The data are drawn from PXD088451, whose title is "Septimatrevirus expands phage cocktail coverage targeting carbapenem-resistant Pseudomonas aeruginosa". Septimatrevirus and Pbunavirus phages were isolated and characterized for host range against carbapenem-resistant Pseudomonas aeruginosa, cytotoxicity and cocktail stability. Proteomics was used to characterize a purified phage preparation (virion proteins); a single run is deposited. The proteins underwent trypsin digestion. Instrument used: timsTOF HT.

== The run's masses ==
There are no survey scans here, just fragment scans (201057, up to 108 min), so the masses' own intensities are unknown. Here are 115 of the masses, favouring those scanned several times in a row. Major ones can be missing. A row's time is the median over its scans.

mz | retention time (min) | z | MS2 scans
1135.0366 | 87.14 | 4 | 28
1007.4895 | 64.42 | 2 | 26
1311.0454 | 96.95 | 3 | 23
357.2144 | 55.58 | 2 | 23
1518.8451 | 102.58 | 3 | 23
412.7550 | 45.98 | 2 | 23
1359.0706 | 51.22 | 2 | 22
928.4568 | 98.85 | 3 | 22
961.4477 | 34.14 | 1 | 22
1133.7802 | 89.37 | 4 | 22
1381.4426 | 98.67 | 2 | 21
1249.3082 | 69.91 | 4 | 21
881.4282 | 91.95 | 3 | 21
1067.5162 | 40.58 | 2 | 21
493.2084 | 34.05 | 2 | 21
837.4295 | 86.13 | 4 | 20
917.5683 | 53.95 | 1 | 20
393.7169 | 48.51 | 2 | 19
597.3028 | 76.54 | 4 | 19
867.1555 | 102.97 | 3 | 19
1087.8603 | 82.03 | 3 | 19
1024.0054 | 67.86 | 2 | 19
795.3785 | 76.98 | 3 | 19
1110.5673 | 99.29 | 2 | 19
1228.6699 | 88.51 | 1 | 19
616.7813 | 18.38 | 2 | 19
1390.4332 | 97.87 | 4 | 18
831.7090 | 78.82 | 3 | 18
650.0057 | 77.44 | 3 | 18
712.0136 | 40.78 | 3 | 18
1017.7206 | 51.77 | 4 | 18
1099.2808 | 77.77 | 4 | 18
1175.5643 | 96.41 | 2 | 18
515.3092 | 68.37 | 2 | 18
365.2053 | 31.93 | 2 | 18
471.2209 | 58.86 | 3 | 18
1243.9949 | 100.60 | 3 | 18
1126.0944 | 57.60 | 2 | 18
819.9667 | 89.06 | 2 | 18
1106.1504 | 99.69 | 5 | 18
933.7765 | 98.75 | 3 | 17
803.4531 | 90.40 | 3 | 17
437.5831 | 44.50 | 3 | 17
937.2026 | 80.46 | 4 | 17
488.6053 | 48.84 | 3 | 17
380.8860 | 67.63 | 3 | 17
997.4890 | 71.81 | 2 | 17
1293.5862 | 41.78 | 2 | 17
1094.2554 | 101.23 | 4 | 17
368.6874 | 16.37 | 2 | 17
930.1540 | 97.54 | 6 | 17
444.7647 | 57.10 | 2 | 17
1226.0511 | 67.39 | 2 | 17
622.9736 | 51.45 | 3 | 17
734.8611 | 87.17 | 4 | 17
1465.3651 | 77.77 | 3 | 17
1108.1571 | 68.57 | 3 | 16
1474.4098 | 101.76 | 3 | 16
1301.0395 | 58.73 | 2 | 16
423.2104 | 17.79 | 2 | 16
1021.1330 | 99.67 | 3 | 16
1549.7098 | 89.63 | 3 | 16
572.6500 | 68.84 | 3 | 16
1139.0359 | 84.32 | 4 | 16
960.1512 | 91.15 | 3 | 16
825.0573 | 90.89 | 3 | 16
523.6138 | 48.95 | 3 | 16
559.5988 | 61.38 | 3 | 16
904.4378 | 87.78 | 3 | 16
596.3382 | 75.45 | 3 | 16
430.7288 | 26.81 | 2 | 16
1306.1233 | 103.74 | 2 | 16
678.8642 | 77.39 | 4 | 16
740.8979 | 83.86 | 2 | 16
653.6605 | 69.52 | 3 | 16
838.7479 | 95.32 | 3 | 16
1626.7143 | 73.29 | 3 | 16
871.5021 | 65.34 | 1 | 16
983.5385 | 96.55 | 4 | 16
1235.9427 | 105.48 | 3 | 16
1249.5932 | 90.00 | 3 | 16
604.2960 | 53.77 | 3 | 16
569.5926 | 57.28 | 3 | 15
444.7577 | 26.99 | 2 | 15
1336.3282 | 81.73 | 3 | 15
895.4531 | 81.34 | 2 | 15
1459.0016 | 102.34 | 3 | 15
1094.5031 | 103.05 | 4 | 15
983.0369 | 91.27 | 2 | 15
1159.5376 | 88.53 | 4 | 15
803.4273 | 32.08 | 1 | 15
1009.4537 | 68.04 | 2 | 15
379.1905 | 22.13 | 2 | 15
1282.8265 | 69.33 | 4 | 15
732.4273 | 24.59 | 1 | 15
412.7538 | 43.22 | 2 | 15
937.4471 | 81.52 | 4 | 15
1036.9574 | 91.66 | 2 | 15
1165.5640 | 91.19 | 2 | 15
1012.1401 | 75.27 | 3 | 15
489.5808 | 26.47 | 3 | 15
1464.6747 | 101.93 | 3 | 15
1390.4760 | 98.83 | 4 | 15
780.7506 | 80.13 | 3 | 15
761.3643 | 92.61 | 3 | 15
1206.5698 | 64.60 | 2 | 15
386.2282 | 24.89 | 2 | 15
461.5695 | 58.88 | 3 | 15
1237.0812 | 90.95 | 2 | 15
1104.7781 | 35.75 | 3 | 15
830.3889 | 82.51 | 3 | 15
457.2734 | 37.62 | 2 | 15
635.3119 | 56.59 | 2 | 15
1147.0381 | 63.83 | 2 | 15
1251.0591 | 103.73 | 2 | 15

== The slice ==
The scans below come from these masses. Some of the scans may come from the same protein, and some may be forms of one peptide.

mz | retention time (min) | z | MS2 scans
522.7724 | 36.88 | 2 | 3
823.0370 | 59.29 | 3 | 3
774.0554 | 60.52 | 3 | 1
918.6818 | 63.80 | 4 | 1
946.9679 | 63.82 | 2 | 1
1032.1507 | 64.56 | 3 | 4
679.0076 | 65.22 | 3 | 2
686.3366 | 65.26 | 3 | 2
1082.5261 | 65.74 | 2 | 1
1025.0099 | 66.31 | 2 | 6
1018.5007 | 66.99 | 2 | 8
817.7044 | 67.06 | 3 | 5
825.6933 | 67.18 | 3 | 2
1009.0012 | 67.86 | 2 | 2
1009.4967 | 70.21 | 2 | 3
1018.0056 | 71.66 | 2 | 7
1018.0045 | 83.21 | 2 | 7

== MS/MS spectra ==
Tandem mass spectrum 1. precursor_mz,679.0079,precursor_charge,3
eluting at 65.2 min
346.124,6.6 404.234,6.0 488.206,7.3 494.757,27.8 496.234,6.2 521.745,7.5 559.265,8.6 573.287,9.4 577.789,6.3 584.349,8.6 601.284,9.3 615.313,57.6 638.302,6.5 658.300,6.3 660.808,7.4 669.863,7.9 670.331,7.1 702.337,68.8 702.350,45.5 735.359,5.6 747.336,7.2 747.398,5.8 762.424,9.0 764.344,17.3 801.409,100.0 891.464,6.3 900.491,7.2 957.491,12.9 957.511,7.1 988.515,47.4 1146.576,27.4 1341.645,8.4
Sequence: AATDEIYINSGVVSPDEVR - fairly high
Annotated peaks: 801.409 (y7), 702.337 (y6), 615.313 (y5), 764.344 (b7), 957.491 (y9), 573.287 (a6), 601.284 (b6), 488.206 (b5), 900.491 (y8), 346.124 (int TDE)
Probable second peptide in the scan: IVSAPELSGVQMK/2 at m/z 679.87, with 762.424 (y7), 891.464 (y8), 988.515 (y9), 1146.576 (y11)

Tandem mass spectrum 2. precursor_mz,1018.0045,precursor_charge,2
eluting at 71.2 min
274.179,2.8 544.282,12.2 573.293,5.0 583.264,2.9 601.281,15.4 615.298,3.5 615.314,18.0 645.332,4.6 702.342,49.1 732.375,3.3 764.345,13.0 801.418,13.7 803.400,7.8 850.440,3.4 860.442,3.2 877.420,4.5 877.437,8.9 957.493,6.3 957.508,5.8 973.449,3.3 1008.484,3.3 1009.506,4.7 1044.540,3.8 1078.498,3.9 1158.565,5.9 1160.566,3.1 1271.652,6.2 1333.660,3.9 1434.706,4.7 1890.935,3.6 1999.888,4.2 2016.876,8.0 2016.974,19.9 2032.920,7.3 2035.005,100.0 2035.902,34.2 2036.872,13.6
Same neutral mass as scan 1, at another charge, but 6 min later. Recurring here: scan 1's b6, b7, y5, y6, y7 and y9.
Sequence: AATDEIYINSGVVSPDEVR - fairly high
Annotated peaks: 2035.005 (p), 702.342 (y6), 615.314 (y5), 601.281 (b6), 801.418 (y7), 764.345 (b7), 877.437 (b8), 957.493 (y9), 1271.652 (y12), 1158.565 (y11), 1009.506 (p-NH3(2+)), 1434.706 (y13), 1333.660 (b13), 1078.498 (b10), 1044.540 (y10), 973.449 (b9-H2O), 583.264 (b6-H2O)

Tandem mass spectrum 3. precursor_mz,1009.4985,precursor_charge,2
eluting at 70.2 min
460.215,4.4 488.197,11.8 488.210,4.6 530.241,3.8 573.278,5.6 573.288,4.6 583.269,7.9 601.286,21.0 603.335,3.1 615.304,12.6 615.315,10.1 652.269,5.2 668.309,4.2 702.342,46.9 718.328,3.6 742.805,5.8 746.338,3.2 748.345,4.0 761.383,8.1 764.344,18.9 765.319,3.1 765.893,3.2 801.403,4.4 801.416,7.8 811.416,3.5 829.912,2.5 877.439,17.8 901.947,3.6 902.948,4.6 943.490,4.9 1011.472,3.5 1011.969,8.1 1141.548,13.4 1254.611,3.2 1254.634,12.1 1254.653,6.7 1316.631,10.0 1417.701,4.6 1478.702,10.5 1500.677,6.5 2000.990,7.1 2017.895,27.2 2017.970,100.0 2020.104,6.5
Sequence: AATDEIYIN(-nh3)SGVVSPDEVR - very low
Annotated peaks: 2017.970 (p), 702.342 (y6), 601.286 (b6), 764.344 (b7), 877.439 (b8), 1141.548 (y11), 615.304 (y5), 1254.634 (y12), 488.197 (b5), 1316.631 (b13), 583.269 (b6-H2O), 801.416 (y7), 1417.701 (y13), 573.288 (a6), 746.338 (b7-H2O), 765.893 (y14(2+))

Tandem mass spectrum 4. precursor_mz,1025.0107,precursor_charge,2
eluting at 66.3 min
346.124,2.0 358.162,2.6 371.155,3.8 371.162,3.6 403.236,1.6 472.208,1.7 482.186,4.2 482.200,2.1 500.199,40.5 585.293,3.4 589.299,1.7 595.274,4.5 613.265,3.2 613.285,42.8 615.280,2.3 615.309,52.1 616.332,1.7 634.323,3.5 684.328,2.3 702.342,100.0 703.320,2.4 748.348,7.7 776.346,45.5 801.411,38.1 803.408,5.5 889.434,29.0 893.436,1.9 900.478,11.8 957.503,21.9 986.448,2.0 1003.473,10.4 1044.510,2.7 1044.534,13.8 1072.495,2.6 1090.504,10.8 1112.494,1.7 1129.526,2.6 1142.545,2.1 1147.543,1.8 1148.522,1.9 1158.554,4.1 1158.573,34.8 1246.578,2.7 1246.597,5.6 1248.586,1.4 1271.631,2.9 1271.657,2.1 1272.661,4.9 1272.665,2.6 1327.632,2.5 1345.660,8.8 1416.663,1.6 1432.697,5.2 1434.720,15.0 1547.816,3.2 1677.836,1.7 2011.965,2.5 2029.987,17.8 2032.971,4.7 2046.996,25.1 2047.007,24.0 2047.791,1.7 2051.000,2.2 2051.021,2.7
Sequence: no peptide assigned

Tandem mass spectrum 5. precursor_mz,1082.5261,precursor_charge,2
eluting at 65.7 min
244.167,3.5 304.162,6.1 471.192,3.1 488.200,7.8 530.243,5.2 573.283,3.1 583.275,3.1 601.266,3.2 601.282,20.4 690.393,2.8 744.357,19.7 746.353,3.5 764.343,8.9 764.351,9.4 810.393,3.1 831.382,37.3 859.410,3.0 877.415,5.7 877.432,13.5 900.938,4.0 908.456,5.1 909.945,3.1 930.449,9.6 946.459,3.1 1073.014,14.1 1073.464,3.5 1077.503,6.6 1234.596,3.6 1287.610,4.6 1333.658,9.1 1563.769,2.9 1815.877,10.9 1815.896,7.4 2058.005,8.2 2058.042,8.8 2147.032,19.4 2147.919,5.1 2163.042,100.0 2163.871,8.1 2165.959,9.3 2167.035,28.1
Compared with scan 1, this peptide measures about 129.04 Da heavier. Shared peaks include that scan's b5, b6 and b7. Moved by the same mass: scan 1's y5 to 744.357 (y6 here), y6 to 831.382 (y7 here), y7 to 930.449 (y8 here).
Sequence: AATDEIYINSGVVSPDEVRE - fairly high
Annotated peaks: 831.382 (y7), 601.282 (b6), 744.357 (y6), 877.432 (b8), 930.449 (y8), 1333.658 (b13), 764.343 (b7), 488.200 (b5), 304.162 (y2), 1287.610 (y12), 1234.596 (b12), 583.275 (b6-H2O), 859.410 (b8-H2O), 1563.769 (y14)

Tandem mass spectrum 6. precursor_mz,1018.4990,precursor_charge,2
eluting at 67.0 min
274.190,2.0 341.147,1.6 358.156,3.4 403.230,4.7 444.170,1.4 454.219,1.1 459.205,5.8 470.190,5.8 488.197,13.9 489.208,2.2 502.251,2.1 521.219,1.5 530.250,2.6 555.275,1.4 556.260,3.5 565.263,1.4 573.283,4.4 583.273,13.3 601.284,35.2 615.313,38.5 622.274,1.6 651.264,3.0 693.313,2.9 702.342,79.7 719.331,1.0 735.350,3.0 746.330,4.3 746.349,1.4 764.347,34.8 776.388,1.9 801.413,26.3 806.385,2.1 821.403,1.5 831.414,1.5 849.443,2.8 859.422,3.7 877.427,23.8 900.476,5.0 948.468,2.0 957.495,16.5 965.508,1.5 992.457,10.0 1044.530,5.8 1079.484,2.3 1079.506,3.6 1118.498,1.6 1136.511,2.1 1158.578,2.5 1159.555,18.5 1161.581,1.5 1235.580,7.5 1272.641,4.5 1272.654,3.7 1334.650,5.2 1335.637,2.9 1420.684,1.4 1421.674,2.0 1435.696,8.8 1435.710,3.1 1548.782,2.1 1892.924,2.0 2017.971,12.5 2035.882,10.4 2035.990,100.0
Against scan 1, this peptide measures about 0.98 Da heavier. Recurring here: that scan's b5, b6, b7, y5, y6, y7, y8 and y9.
Sequence: AATDEIYIN(deam)SGVVSPDEVR - high
Annotated peaks: 2035.990 (p), 702.342 (y6), 615.313 (y5), 601.284 (b6), 764.347 (b7), 801.413 (y7), 877.427 (b8), 1159.555 (y11), 957.495 (y9), 488.197 (b5), 583.273 (b6-H2O), 992.457 (b9), 1235.580 (b12), 1044.530 (y10), 470.190 (b5-H2O), 1334.650 (b13), 900.476 (y8), 403.230 (y3), 1272.641 (y12), 746.330 (b7-H2O), 859.422 (b8-H2O), 1435.710 (y13), 1079.484 (b10), 1548.782 (y14), 1136.511 (b11), 274.190 (y2), 1421.674 (b14), 341.147 (b4-H2O), 1118.498 (b11-H2O)

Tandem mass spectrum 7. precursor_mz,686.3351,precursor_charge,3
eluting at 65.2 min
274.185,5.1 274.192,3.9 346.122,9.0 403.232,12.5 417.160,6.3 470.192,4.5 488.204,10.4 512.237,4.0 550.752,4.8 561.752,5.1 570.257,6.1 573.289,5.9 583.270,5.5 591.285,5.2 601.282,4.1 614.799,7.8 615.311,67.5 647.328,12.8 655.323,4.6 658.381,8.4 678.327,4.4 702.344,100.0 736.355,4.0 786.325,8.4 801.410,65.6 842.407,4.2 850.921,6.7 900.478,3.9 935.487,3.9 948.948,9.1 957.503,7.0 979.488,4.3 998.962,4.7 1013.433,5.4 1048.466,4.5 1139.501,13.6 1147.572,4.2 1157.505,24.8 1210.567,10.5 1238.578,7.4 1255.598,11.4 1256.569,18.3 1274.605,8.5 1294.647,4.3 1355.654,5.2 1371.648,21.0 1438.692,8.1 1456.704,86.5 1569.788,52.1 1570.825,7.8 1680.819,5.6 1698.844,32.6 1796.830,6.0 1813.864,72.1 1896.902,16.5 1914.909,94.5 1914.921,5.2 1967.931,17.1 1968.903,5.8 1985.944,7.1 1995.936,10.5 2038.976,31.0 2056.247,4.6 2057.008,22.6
Sequence: none found

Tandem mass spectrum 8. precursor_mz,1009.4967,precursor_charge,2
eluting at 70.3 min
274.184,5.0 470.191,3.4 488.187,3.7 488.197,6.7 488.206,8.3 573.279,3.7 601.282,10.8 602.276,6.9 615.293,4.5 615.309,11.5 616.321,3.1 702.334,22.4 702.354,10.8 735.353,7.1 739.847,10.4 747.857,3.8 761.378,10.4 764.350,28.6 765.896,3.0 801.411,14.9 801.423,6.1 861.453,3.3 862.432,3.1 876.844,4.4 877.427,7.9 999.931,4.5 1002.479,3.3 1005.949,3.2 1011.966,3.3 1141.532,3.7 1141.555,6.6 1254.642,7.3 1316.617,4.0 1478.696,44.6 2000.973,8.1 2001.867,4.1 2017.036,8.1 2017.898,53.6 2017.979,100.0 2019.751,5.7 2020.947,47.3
Sequence: AATDEIYIN(-nh3)SGVVSPDEVR - very low
Annotated peaks: 2017.979 (p), 764.350 (b7), 702.334 (y6), 801.411 (y7), 615.309 (y5), 601.282 (b6), 877.427 (b8), 1254.642 (y12), 488.197 (b5), 1141.555 (y11), 274.184 (y2), 1316.617 (b13), 470.191 (b5-H2O), 765.896 (y14(2+))

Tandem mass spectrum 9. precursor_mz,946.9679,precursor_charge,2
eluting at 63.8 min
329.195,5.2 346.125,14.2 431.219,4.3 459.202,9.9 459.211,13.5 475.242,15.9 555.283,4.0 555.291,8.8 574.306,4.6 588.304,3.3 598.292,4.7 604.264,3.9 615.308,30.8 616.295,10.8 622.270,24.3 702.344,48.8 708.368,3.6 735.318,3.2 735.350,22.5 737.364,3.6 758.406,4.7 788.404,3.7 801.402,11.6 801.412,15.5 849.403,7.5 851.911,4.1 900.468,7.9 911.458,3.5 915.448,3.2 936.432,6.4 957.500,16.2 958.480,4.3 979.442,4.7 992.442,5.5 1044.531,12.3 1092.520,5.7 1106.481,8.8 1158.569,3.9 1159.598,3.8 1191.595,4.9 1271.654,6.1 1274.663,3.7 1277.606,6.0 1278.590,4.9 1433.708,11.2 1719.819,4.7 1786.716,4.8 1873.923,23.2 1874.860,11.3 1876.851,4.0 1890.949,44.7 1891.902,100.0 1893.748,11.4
Against scan 2, this peptide measures about 142.07 Da lighter. Shared peaks include that scan's y5, y6, y7, y9, y10, y11 and y12. Moved by the same mass: that scan's b6 to 459.211 (b4 here), b7 to 622.270 (b5 here), b8 to 735.350 (b6 here), b10 to 936.432 (b8 here), b13 to 1191.595 (b11 here).
Sequence: TDEIYINSGVVSPDEVR - high
Annotated peaks: 702.344 (y6), 615.308 (y5), 622.270 (b5), 735.350 (b6), 957.500 (y9), 801.412 (y7), 346.125 (b3), 459.211 (b4), 1044.531 (y10), 900.468 (y8), 849.403 (b7), 936.432 (b8), 1271.654 (y12), 1092.520 (b10), 1191.595 (b11), 598.292 (y5-NH3), 604.264 (b5-H2O), 1158.569 (y11)

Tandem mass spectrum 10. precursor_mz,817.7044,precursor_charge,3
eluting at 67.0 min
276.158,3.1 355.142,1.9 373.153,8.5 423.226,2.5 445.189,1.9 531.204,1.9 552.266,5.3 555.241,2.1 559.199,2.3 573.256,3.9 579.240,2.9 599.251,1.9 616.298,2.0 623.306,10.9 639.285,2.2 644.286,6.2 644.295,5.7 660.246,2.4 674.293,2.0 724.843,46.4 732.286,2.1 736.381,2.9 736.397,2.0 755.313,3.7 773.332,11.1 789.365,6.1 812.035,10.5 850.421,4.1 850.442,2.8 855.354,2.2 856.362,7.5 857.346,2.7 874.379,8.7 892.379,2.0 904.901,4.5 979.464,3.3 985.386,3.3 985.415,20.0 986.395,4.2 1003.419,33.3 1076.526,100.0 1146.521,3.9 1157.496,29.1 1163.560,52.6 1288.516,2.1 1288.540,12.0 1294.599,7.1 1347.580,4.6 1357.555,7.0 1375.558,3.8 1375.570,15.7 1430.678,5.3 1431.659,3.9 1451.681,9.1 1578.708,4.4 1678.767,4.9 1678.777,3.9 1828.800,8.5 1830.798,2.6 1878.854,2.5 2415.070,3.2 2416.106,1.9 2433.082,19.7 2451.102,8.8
Sequence: LTDDQAETEPGMSPENLAEFEK - high
Annotated peaks: 1076.526 (y9), 1163.560 (y10), 724.843 (y13(2+)), 1003.419 (b9), 1157.496 (b11), 985.415 (b9-H2O), 1375.570 (b13), 1288.540 (b12), 773.332 (b7), 623.306 (y5), 812.035 (p-NH3(3+)), 2451.102 (p), 874.379 (b8), 1828.800 (b17), 373.153 (int PGMS), 856.362 (b8-H2O), 1294.599 (y11), 1357.555 (b13-H2O), 644.286 (b6), 789.365 (y14(2+)), 1430.678 (y13-H2O), 552.266 (y4), 1678.767 (y15), 1347.580 (a13), 986.395 (b9-NH3), 850.421 (y7), 1431.659 (y13-NH3), 573.256 (b5), 1146.521 (y10-NH3), 755.313 (b7-H2O), 979.464 (y8), 276.158 (y2), 736.381 (y6), 857.346 (b8-NH3), 1878.854 (y17), 423.226 (y3), 639.285 (y11-NH3(2+)), 555.241 (b5-H2O), 616.298 (a6), 599.251 (int PGMSPE), 445.189 (b4)

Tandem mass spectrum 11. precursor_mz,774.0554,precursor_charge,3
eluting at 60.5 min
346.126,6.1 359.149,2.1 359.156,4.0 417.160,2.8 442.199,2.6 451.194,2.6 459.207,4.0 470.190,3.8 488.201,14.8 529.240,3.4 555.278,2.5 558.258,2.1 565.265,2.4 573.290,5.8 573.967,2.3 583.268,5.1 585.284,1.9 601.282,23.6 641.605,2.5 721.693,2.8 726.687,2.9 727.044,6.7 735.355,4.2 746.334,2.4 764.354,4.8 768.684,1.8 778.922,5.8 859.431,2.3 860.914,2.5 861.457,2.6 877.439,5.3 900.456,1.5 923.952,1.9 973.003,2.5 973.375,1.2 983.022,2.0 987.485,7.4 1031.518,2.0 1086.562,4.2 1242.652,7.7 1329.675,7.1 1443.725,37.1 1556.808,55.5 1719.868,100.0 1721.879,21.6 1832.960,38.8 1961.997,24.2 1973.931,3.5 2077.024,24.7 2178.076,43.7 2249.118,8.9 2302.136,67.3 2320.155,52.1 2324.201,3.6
Against scan 5, this peptide measures about 156.11 Da heavier. Recurring here: scan 5's b5, b6, b7 and b8. Moved by the same mass: that scan's y6 to 900.456 (y7 here), y7 to 987.485 (y8 here), y8 to 1086.562 (y9 here), y12 to 1443.725 (y13 here), y14 to 1719.868 (y15 here).
Sequence: AATDEIYINSGVVSPDEVRER - high
Annotated peaks: 1719.868 (y15), 1556.808 (y14), 2320.155 (p), 2178.076 (y19), 1832.960 (y16), 1443.725 (y13), 2077.024 (y18), 1961.997 (y17), 601.282 (b6), 488.201 (b5), 2249.118 (y20), 1242.652 (y11), 987.485 (y8), 1329.675 (y12), 346.126 (int TDE), 573.290 (a6), 877.439 (b8), 583.268 (b6-H2O), 764.354 (b7), 1086.562 (y9), 359.156 (b4), 459.207 (int TDEI), 470.190 (b5-H2O), 417.160 (int ATDE), 973.003 (y17-NH3(2+)), 746.334 (b7-H2O), 859.431 (b8-H2O), 900.456 (y7)

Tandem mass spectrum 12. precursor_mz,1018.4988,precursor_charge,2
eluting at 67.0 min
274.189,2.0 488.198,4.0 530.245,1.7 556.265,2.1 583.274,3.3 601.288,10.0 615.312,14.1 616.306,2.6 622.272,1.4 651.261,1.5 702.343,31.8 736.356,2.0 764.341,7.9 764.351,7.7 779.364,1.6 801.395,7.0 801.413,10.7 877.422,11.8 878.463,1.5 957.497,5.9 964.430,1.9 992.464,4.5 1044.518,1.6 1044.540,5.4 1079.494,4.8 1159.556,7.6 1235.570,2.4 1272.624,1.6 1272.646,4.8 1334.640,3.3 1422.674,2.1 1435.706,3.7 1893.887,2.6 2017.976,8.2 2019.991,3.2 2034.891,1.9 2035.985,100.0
The same precursor as scan 6 and at about the same time. Shared peaks include that scan's y5, y6, y7, y9, y10, y11, y12 and y13.
Sequence: AATDEIYIN(deam)SGVVSPDEVR - high
Annotated peaks: 2035.985 (p), 702.343 (y6), 615.312 (y5), 877.422 (b8), 801.413 (y7), 601.288 (b6), 764.351 (b7), 1159.556 (y11), 957.497 (y9), 1044.540 (y10), 1272.646 (y12), 1079.494 (b10), 992.464 (b9), 488.198 (b5), 1435.706 (y13), 583.274 (b6-H2O), 1334.640 (b13), 1893.887 (y17), 1235.570 (b12), 736.356 (a7), 274.189 (y2)

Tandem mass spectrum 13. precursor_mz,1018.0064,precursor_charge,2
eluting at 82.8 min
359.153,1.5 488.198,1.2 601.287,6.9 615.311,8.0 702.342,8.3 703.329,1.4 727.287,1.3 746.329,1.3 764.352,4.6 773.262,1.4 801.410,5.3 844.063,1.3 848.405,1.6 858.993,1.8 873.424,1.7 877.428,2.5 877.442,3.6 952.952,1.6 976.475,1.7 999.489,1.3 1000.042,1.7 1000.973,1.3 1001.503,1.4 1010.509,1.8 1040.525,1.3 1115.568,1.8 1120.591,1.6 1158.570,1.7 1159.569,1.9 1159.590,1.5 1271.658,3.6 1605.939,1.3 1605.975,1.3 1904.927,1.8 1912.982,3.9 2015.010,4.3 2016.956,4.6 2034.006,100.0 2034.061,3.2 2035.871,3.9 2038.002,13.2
The same neutral mass as scan 1, at another charge, but 18 min later. The peaks in common include that scan's b5, b6, b7, y5, y6 and y7.
Sequence: AATDEIYINSGVVSPDEVR - fairly high
Annotated peaks: 702.342 (y6), 615.311 (y5), 601.287 (b6), 801.410 (y7), 764.352 (b7), 1271.658 (y12), 877.428 (b8), 1159.569 (y11 iso1), 1158.570 (y11), 359.153 (b4), 746.329 (b7-H2O), 488.198 (b5)

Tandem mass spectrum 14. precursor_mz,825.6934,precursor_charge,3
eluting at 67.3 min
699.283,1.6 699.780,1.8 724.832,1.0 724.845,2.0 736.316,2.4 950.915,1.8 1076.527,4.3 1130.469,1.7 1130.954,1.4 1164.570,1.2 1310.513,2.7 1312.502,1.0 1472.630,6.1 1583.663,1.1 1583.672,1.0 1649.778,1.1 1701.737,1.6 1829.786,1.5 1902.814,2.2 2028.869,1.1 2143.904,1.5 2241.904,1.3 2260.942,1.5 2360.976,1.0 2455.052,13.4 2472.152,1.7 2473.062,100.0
Sequence: LTDDQAETEPGMSPENLAEFEK, carrying an aluminium ion in place of three protons (+23.958 Da) at an undetermined site - low
Annotated peaks: 1076.527 (y9), 1902.814 (y17), 724.845 (y13(2+)), 2260.942 (y20), 1130.954 (y20(2+)), 1583.663 (y14-H2O), 1312.502 (b12)

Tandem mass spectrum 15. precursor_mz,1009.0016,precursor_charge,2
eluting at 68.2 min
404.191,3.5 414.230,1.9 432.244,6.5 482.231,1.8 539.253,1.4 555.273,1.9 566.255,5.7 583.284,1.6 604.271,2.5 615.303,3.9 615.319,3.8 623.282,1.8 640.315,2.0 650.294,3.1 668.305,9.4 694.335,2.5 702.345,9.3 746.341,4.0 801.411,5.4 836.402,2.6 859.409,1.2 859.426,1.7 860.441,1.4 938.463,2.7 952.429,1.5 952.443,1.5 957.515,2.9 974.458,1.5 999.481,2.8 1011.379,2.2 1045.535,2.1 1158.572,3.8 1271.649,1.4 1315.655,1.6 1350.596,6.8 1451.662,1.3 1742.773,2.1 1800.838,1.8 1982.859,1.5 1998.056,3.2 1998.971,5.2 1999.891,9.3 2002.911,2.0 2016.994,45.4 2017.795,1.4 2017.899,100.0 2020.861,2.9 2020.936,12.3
Sequence: AAT(-h2o)DEIYINSGVVSPDEVR - very low / AATD(-h2o)EIYINSGVVSPDEVR - very low / AATDE(-h2o)IYINSGVVSPDEVR - very low
Positional isomers that this scan does not fully resolve.
Annotated peaks, taking the likeliest candidate: 2016.994 (p), 702.345 (y6), 801.411 (y7), 746.341 (b7), 615.303 (y5), 1158.572 (y11), 957.515 (y9), 859.426 (b8), 1315.655 (b13), 1271.649 (y12)

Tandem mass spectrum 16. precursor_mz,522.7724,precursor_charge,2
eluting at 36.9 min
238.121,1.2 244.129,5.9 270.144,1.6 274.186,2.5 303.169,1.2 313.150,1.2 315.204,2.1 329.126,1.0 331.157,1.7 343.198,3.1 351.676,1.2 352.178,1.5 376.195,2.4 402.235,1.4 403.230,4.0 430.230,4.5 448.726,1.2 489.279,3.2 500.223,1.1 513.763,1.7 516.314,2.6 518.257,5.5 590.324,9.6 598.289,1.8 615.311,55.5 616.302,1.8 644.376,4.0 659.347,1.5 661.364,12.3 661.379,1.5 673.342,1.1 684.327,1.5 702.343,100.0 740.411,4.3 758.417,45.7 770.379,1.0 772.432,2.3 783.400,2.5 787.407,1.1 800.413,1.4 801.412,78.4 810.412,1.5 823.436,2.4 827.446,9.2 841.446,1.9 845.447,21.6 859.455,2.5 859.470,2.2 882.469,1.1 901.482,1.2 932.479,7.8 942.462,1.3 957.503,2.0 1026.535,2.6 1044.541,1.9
Against scan 9, the neutral mass is about 848.39 Da lighter. Shared peaks include scan 9's y5, y6, y7 and y9. Shifted by that mass: that scan's b10 to 244.129 (b3 here), b11 to 343.198 (b4 here).
Sequence: SGVVSPDEVR - high
Annotated peaks: 702.343 (y6), 801.412 (y7), 615.311 (y5), 244.129 (b3), 518.257 (y4), 430.230 (b5), 403.230 (y3), 343.198 (b4), 783.400 (y7-H2O), 274.186 (y2), 315.204 (a4), 957.503 (y9), 598.289 (y5-NH3), 513.763 (p-H2O(2+)), 684.327 (y6-H2O), 402.235 (a5), 351.676 (y6(2+)), 882.469 (y8-H2O)

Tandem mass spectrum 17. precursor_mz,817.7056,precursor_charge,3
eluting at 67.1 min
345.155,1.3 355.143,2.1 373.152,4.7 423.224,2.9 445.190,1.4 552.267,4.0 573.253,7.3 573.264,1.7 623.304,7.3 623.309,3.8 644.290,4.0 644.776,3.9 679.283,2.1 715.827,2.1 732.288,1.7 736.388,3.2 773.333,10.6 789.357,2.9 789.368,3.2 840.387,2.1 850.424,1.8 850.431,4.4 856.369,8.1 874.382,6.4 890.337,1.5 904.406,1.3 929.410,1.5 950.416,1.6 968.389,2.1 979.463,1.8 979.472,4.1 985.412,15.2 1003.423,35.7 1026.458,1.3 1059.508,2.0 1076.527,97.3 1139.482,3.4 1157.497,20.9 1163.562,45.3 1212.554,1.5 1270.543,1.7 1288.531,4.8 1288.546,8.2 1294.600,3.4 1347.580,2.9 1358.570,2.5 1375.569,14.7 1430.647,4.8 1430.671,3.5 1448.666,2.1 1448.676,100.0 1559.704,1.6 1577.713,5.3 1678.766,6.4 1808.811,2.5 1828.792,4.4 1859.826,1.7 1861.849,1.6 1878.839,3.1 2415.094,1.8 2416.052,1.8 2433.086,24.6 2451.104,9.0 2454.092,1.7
Same precursor as scan 10 and at about the same time. Shared peaks include that scan's y7, y8, y9, y10, y11, y14(2+), y15 and y17.
Sequence: LTDDQAETEPGMSPENLAEFEK - high
Annotated peaks: 1448.676 (y13), 1076.527 (y9), 1163.562 (y10), 1003.423 (b9), 1157.497 (b11), 985.412 (b9-H2O), 1375.569 (b13), 773.333 (b7), 2451.104 (p), 856.369 (b8-H2O), 573.253 (b5), 623.304 (y5), 1678.766 (y15), 874.382 (b8), 1577.713 (y14), 1288.531 (b12), 373.152 (int PGMS), 1828.792 (b17), 850.431 (y7), 979.472 (y8), 552.267 (y4), 644.290 (b6), 1430.671 (y13-H2O), 1294.600 (y11), 1139.482 (b11-H2O), 736.388 (y6), 1878.839 (y17), 423.224 (y3), 789.357 (y14(2+)), 1347.580 (a13), 1059.508 (y9-NH3), 1559.704 (y14-H2O), 445.190 (b4), 904.406 (y16(2+))

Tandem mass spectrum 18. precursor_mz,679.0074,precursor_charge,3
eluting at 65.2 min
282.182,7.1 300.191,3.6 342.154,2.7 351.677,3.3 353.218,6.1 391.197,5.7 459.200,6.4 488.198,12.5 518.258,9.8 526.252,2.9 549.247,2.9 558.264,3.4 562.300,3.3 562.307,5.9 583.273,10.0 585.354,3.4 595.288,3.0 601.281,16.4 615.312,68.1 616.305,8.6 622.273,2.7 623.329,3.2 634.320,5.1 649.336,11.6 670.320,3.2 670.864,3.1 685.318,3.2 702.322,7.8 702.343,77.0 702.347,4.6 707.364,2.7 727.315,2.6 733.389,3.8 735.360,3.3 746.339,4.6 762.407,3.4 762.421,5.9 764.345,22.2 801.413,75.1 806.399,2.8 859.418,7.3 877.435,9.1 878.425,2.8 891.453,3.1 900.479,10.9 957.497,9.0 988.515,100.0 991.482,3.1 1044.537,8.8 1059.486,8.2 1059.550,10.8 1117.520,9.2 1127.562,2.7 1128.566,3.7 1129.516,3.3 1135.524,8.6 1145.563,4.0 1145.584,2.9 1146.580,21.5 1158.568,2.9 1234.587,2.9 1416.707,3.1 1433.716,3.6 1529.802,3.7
Same precursor as scan 1 and at about the same time. Recurring here: scan 1's b5, b6, b7, y5, y6, y7, y8 and y9.
Sequence: AATDEIYINSGVVSPDEVR - high
Annotated peaks: 702.343 (y6), 801.413 (y7), 615.312 (y5), 764.345 (b7), 601.281 (b6), 488.198 (b5), 900.479 (y8), 583.273 (b6-H2O), 518.258 (y4), 1117.520 (b11-H2O), 877.435 (b8), 957.497 (y9), 1044.537 (y10), 1135.524 (b11), 859.418 (b8-H2O), 391.197 (int YIN), 746.339 (b7-H2O), 1529.802 (y14-H2O), 351.677 (y6(2+)), 685.318 (y6-NH3), 991.482 (b9), 1416.707 (y13-H2O), 1234.587 (b12), 1158.568 (y11)
Probable second peptide in the scan: IVSAPELSGVQMK/2 at m/z 679.87, with 300.191 (b3), 562.300 (y5), 649.336 (y6), 762.421 (y7), 988.515 (y9), 1059.550 (y10), 1146.580 (y11)

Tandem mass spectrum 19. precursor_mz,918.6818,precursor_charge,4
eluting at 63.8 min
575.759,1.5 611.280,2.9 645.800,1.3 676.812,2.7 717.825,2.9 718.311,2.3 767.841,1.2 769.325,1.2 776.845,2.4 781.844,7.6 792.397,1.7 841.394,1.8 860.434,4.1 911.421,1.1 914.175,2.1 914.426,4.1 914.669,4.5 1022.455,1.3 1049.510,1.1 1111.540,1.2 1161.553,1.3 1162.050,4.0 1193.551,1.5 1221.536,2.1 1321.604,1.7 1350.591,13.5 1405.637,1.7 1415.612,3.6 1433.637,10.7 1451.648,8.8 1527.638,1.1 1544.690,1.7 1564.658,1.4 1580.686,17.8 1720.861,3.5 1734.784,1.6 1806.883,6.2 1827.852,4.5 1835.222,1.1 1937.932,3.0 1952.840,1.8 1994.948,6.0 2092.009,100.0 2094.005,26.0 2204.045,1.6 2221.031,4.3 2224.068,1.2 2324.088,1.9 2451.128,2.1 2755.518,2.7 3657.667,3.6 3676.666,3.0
Sequence: SGYNRLTDDQAETEPGMSP(ox)E(me)NLAEFEKAGAQSAK - very low
Annotated peaks: 2092.009 (y20), 1580.686 (b14), 1350.591 (b12), 1433.637 (b13-H2O), 1451.648 (b13), 781.844 (b14-H2O(2+)), 1806.883 (y17), 1994.948 (y19), 2221.031 (y21), 914.426 (p-NH3(4+)), 860.434 (y16(2+)), 1937.932 (y18), 611.280 (b11(2+)), 1221.536 (b11), 2451.128 (y23), 914.175 (p-H2O(4+)), 841.394 (y24(3+)), 1952.840 (b18), 792.397 (b7), 2204.045 (y21-NH3), 1734.784 (b16), 575.759 (b10(2+)), 1193.551 (a11), 1022.455 (b9), 1161.553 (y22(2+))

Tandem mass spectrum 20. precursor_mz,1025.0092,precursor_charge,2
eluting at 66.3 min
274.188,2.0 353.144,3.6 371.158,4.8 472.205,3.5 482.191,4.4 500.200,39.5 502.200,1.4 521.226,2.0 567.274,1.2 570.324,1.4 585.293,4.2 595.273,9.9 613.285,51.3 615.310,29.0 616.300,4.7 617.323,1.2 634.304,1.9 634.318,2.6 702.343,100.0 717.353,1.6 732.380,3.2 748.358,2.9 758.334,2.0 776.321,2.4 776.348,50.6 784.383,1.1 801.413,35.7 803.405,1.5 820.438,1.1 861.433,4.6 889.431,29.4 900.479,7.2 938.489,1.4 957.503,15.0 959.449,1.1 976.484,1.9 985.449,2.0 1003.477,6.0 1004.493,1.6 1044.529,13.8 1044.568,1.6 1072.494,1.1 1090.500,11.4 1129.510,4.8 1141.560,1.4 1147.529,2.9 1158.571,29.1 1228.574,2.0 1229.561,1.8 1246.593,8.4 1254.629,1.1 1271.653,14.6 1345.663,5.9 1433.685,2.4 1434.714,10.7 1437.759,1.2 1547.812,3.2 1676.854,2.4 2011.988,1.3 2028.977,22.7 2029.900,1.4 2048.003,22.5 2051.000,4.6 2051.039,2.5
Sequence: unknown

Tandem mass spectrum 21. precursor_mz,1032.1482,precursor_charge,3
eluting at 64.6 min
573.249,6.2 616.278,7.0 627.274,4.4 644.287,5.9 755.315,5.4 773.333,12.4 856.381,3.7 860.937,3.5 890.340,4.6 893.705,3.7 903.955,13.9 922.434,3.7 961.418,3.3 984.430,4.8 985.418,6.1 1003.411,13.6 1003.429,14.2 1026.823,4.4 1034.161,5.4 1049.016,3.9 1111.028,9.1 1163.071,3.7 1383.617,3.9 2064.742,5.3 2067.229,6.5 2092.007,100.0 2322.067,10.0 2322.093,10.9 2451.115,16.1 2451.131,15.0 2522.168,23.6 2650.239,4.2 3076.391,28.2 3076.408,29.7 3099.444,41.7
Sequence: LTDDQAETEPGM(ox)SPE(me)NLAEFEKAGAQSAK - very low / LTDDQAETEPGM(ox)SPENLAE(me)FEKAGAQSAK - very low / LTDDQAETEPGM(ox)SPENLAEFE(me)KAGAQSAK - very low
Positional isomers that this scan does not fully resolve.
Annotated peaks, taking the likeliest candidate: 2092.007 (y20), 2522.168 (y24), 2451.131 (y23), 1003.429 (b9), 773.333 (b7), 2322.093 (y22), 1111.028 (y21(2+)), 573.249 (b5), 985.418 (b9-H2O), 644.287 (b6), 755.315 (b7-H2O), 2650.239 (y25), 856.381 (b8-H2O)

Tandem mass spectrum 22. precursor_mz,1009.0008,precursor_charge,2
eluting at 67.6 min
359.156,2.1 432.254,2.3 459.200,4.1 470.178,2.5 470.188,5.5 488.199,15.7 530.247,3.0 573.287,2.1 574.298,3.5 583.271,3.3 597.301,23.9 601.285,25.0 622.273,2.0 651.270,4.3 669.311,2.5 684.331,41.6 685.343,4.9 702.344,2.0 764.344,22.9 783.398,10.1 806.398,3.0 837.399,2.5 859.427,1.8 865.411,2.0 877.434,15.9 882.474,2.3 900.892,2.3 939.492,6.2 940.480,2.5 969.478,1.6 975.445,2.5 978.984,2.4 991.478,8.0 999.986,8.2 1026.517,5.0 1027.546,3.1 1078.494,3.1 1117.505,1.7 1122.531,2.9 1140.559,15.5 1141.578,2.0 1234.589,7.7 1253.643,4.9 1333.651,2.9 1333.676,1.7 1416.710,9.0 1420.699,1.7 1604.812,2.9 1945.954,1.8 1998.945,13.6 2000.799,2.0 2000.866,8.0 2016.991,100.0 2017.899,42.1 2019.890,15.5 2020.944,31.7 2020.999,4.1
Relative to scan 2, the neutral mass is about 18.01 Da lighter. The peaks in common include scan 2's b6, b7, b8, b10 and b13. Shifted by that mass: scan 2's y5 to 597.301, y6 to 684.331, y7 to 783.398, y9 to 939.492, y10 to 1026.517.
Sequence: AATDEIYINSGVVSPD(-h2o)EVR - low / AATDEIYINSGVVSPDE(-h2o)VR - very low
Positional isomers that this scan does not fully resolve.
Annotated peaks, taking the likeliest candidate: 2016.991 (p), 684.331 (y6), 601.285 (b6), 597.301 (y5), 764.344 (b7), 877.434 (b8), 488.199 (b5), 1140.559 (y11), 783.398 (y7), 1416.710 (y13), 999.986 (p-H2O(2+)), 991.478 (b9), 1234.589 (b12), 939.492 (y9), 470.188 (b5-H2O), 1026.517 (y10), 1253.643 (y12), 583.271 (b6-H2O), 1078.494 (b10), 1333.651 (b13), 882.474 (y8), 359.156 (b4), 573.287 (a6), 859.427 (b8-H2O), 1945.954 (y18), 1420.699 (b14), 1117.505 (b11-H2O)

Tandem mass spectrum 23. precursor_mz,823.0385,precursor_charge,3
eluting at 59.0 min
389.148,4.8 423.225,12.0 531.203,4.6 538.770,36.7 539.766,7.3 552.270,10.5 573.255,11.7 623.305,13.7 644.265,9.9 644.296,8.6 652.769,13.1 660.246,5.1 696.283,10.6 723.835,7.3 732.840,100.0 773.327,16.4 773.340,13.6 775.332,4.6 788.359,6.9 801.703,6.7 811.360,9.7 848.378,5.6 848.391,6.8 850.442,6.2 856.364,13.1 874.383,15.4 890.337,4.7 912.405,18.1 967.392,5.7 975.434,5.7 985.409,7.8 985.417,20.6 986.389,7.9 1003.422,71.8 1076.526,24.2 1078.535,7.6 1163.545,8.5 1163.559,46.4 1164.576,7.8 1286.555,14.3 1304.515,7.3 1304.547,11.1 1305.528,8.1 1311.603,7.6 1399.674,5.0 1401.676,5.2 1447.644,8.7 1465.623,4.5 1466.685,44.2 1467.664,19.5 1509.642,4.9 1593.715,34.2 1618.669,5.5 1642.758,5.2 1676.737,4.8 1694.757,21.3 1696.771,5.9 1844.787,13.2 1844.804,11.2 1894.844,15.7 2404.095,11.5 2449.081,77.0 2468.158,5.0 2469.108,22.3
Relative to scan 17, the neutral mass is about 16.00 Da heavier. Shared peaks include that scan's b8, b9, y3, y4, y5, y7, y9 and y10. Moved by the same mass, divided by the ion's charge: that scan's b12 to 1304.515, b17 to 1844.787, y14 to 1593.715, y15 to 1694.757, y16(2+) to 912.405.
Sequence: LTDDQAETEPGM(ox)SPENLAEFEK - high
Annotated peaks: 732.840 (y13(2+)), 1003.422 (b9), 1163.559 (y10), 538.770 (y9(2+)), 1593.715 (y14), 1076.526 (y9), 1694.757 (y15), 912.405 (y16(2+)), 773.327 (b7), 1894.844 (y17), 874.383 (b8), 623.305 (y5), 1844.787 (b17), 856.364 (b8-H2O), 423.225 (y3), 573.255 (b5), 552.270 (y4), 1447.644 (y13-NH3), 644.296 (b6), 1305.528 (b12 iso1), 986.389 (b9-NH3), 985.409 (b9-H2O), 723.835 (y13-H2O(2+)), 1304.515 (b12), 788.359 (y14-H2O(2+)), 801.703 (p-CH4SO(3+)), 850.442 (y7), 975.434 (a9), 389.148 (int PGM(ox)S), 1676.737 (y15-H2O)

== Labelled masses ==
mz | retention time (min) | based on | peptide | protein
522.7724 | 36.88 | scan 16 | SGVVSPDEVR | Uncharacterized protein (A0A6M4B9T0)
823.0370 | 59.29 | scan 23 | LTDDQAETEPGM(ox)SPENLAEFEK | Uncharacterized protein (A0A6M4B9T0)
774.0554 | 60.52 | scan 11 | AATDEIYINSGVVSPDEVRER | Uncharacterized protein (A0A6M4B9T0)
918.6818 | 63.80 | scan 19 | SGYNRLTDDQAETEPGMSP(ox)E(me)NLAEFEKAGAQSAK (only a guess) | Uncharacterized protein (A0A6M4B9T0), if the peptide is right
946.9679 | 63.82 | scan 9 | TDEIYINSGVVSPDEVR | Uncharacterized protein (A0A6M4B9T0)
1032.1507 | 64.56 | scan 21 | LTDDQAETEPGM(ox)SPE(me)NLAEFEKAGAQSAK (only a guess) | Uncharacterized protein (A0A6M4B9T0), if the peptide is right
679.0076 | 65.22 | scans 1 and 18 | AATDEIYINSGVVSPDEVR | Uncharacterized protein (A0A6M4B9T0)
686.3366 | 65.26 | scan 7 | unknown | -
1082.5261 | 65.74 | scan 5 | AATDEIYINSGVVSPDEVRE | Uncharacterized protein (A0A6M4B9T0)
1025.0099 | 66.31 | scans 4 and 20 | unknown | -
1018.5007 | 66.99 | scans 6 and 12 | AATDEIYIN(deam)SGVVSPDEVR | Uncharacterized protein (A0A6M4B9T0)
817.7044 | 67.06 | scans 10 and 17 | LTDDQAETEPGMSPENLAEFEK | Uncharacterized protein (A0A6M4B9T0)
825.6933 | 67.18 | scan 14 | LTDDQAETEPGMSPENLAEFEK, carrying an aluminium ion in place of three protons (+23.958 Da) at an undetermined site (only a guess) | Uncharacterized protein (A0A6M4B9T0), if the peptide is right
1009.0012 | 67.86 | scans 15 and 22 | AATDEIYINSGVVSPD(-h2o)EVR (site uncertain) | Uncharacterized protein (A0A6M4B9T0)
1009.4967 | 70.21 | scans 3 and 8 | AATDEIYIN(-nh3)SGVVSPDEVR (only a guess) | Uncharacterized protein (A0A6M4B9T0), if the peptide is right
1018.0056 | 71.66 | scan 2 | AATDEIYINSGVVSPDEVR | Uncharacterized protein (A0A6M4B9T0)
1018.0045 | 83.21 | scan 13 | AATDEIYINSGVVSPDEVR | Uncharacterized protein (A0A6M4B9T0)

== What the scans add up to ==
- Scans 1, 2, 5, 6, 9, 10, 11, 12, 13, 16, 17, 18, 22 and 23: 6 peptides of Uncharacterized protein (A0A6M4B9T0, Pseudomonas phage Epa15). These scans cover residues 455-475 and 487-508 of its 765 residues. Scans 3, 8, 14, 15, 19 and 21 may belong here too.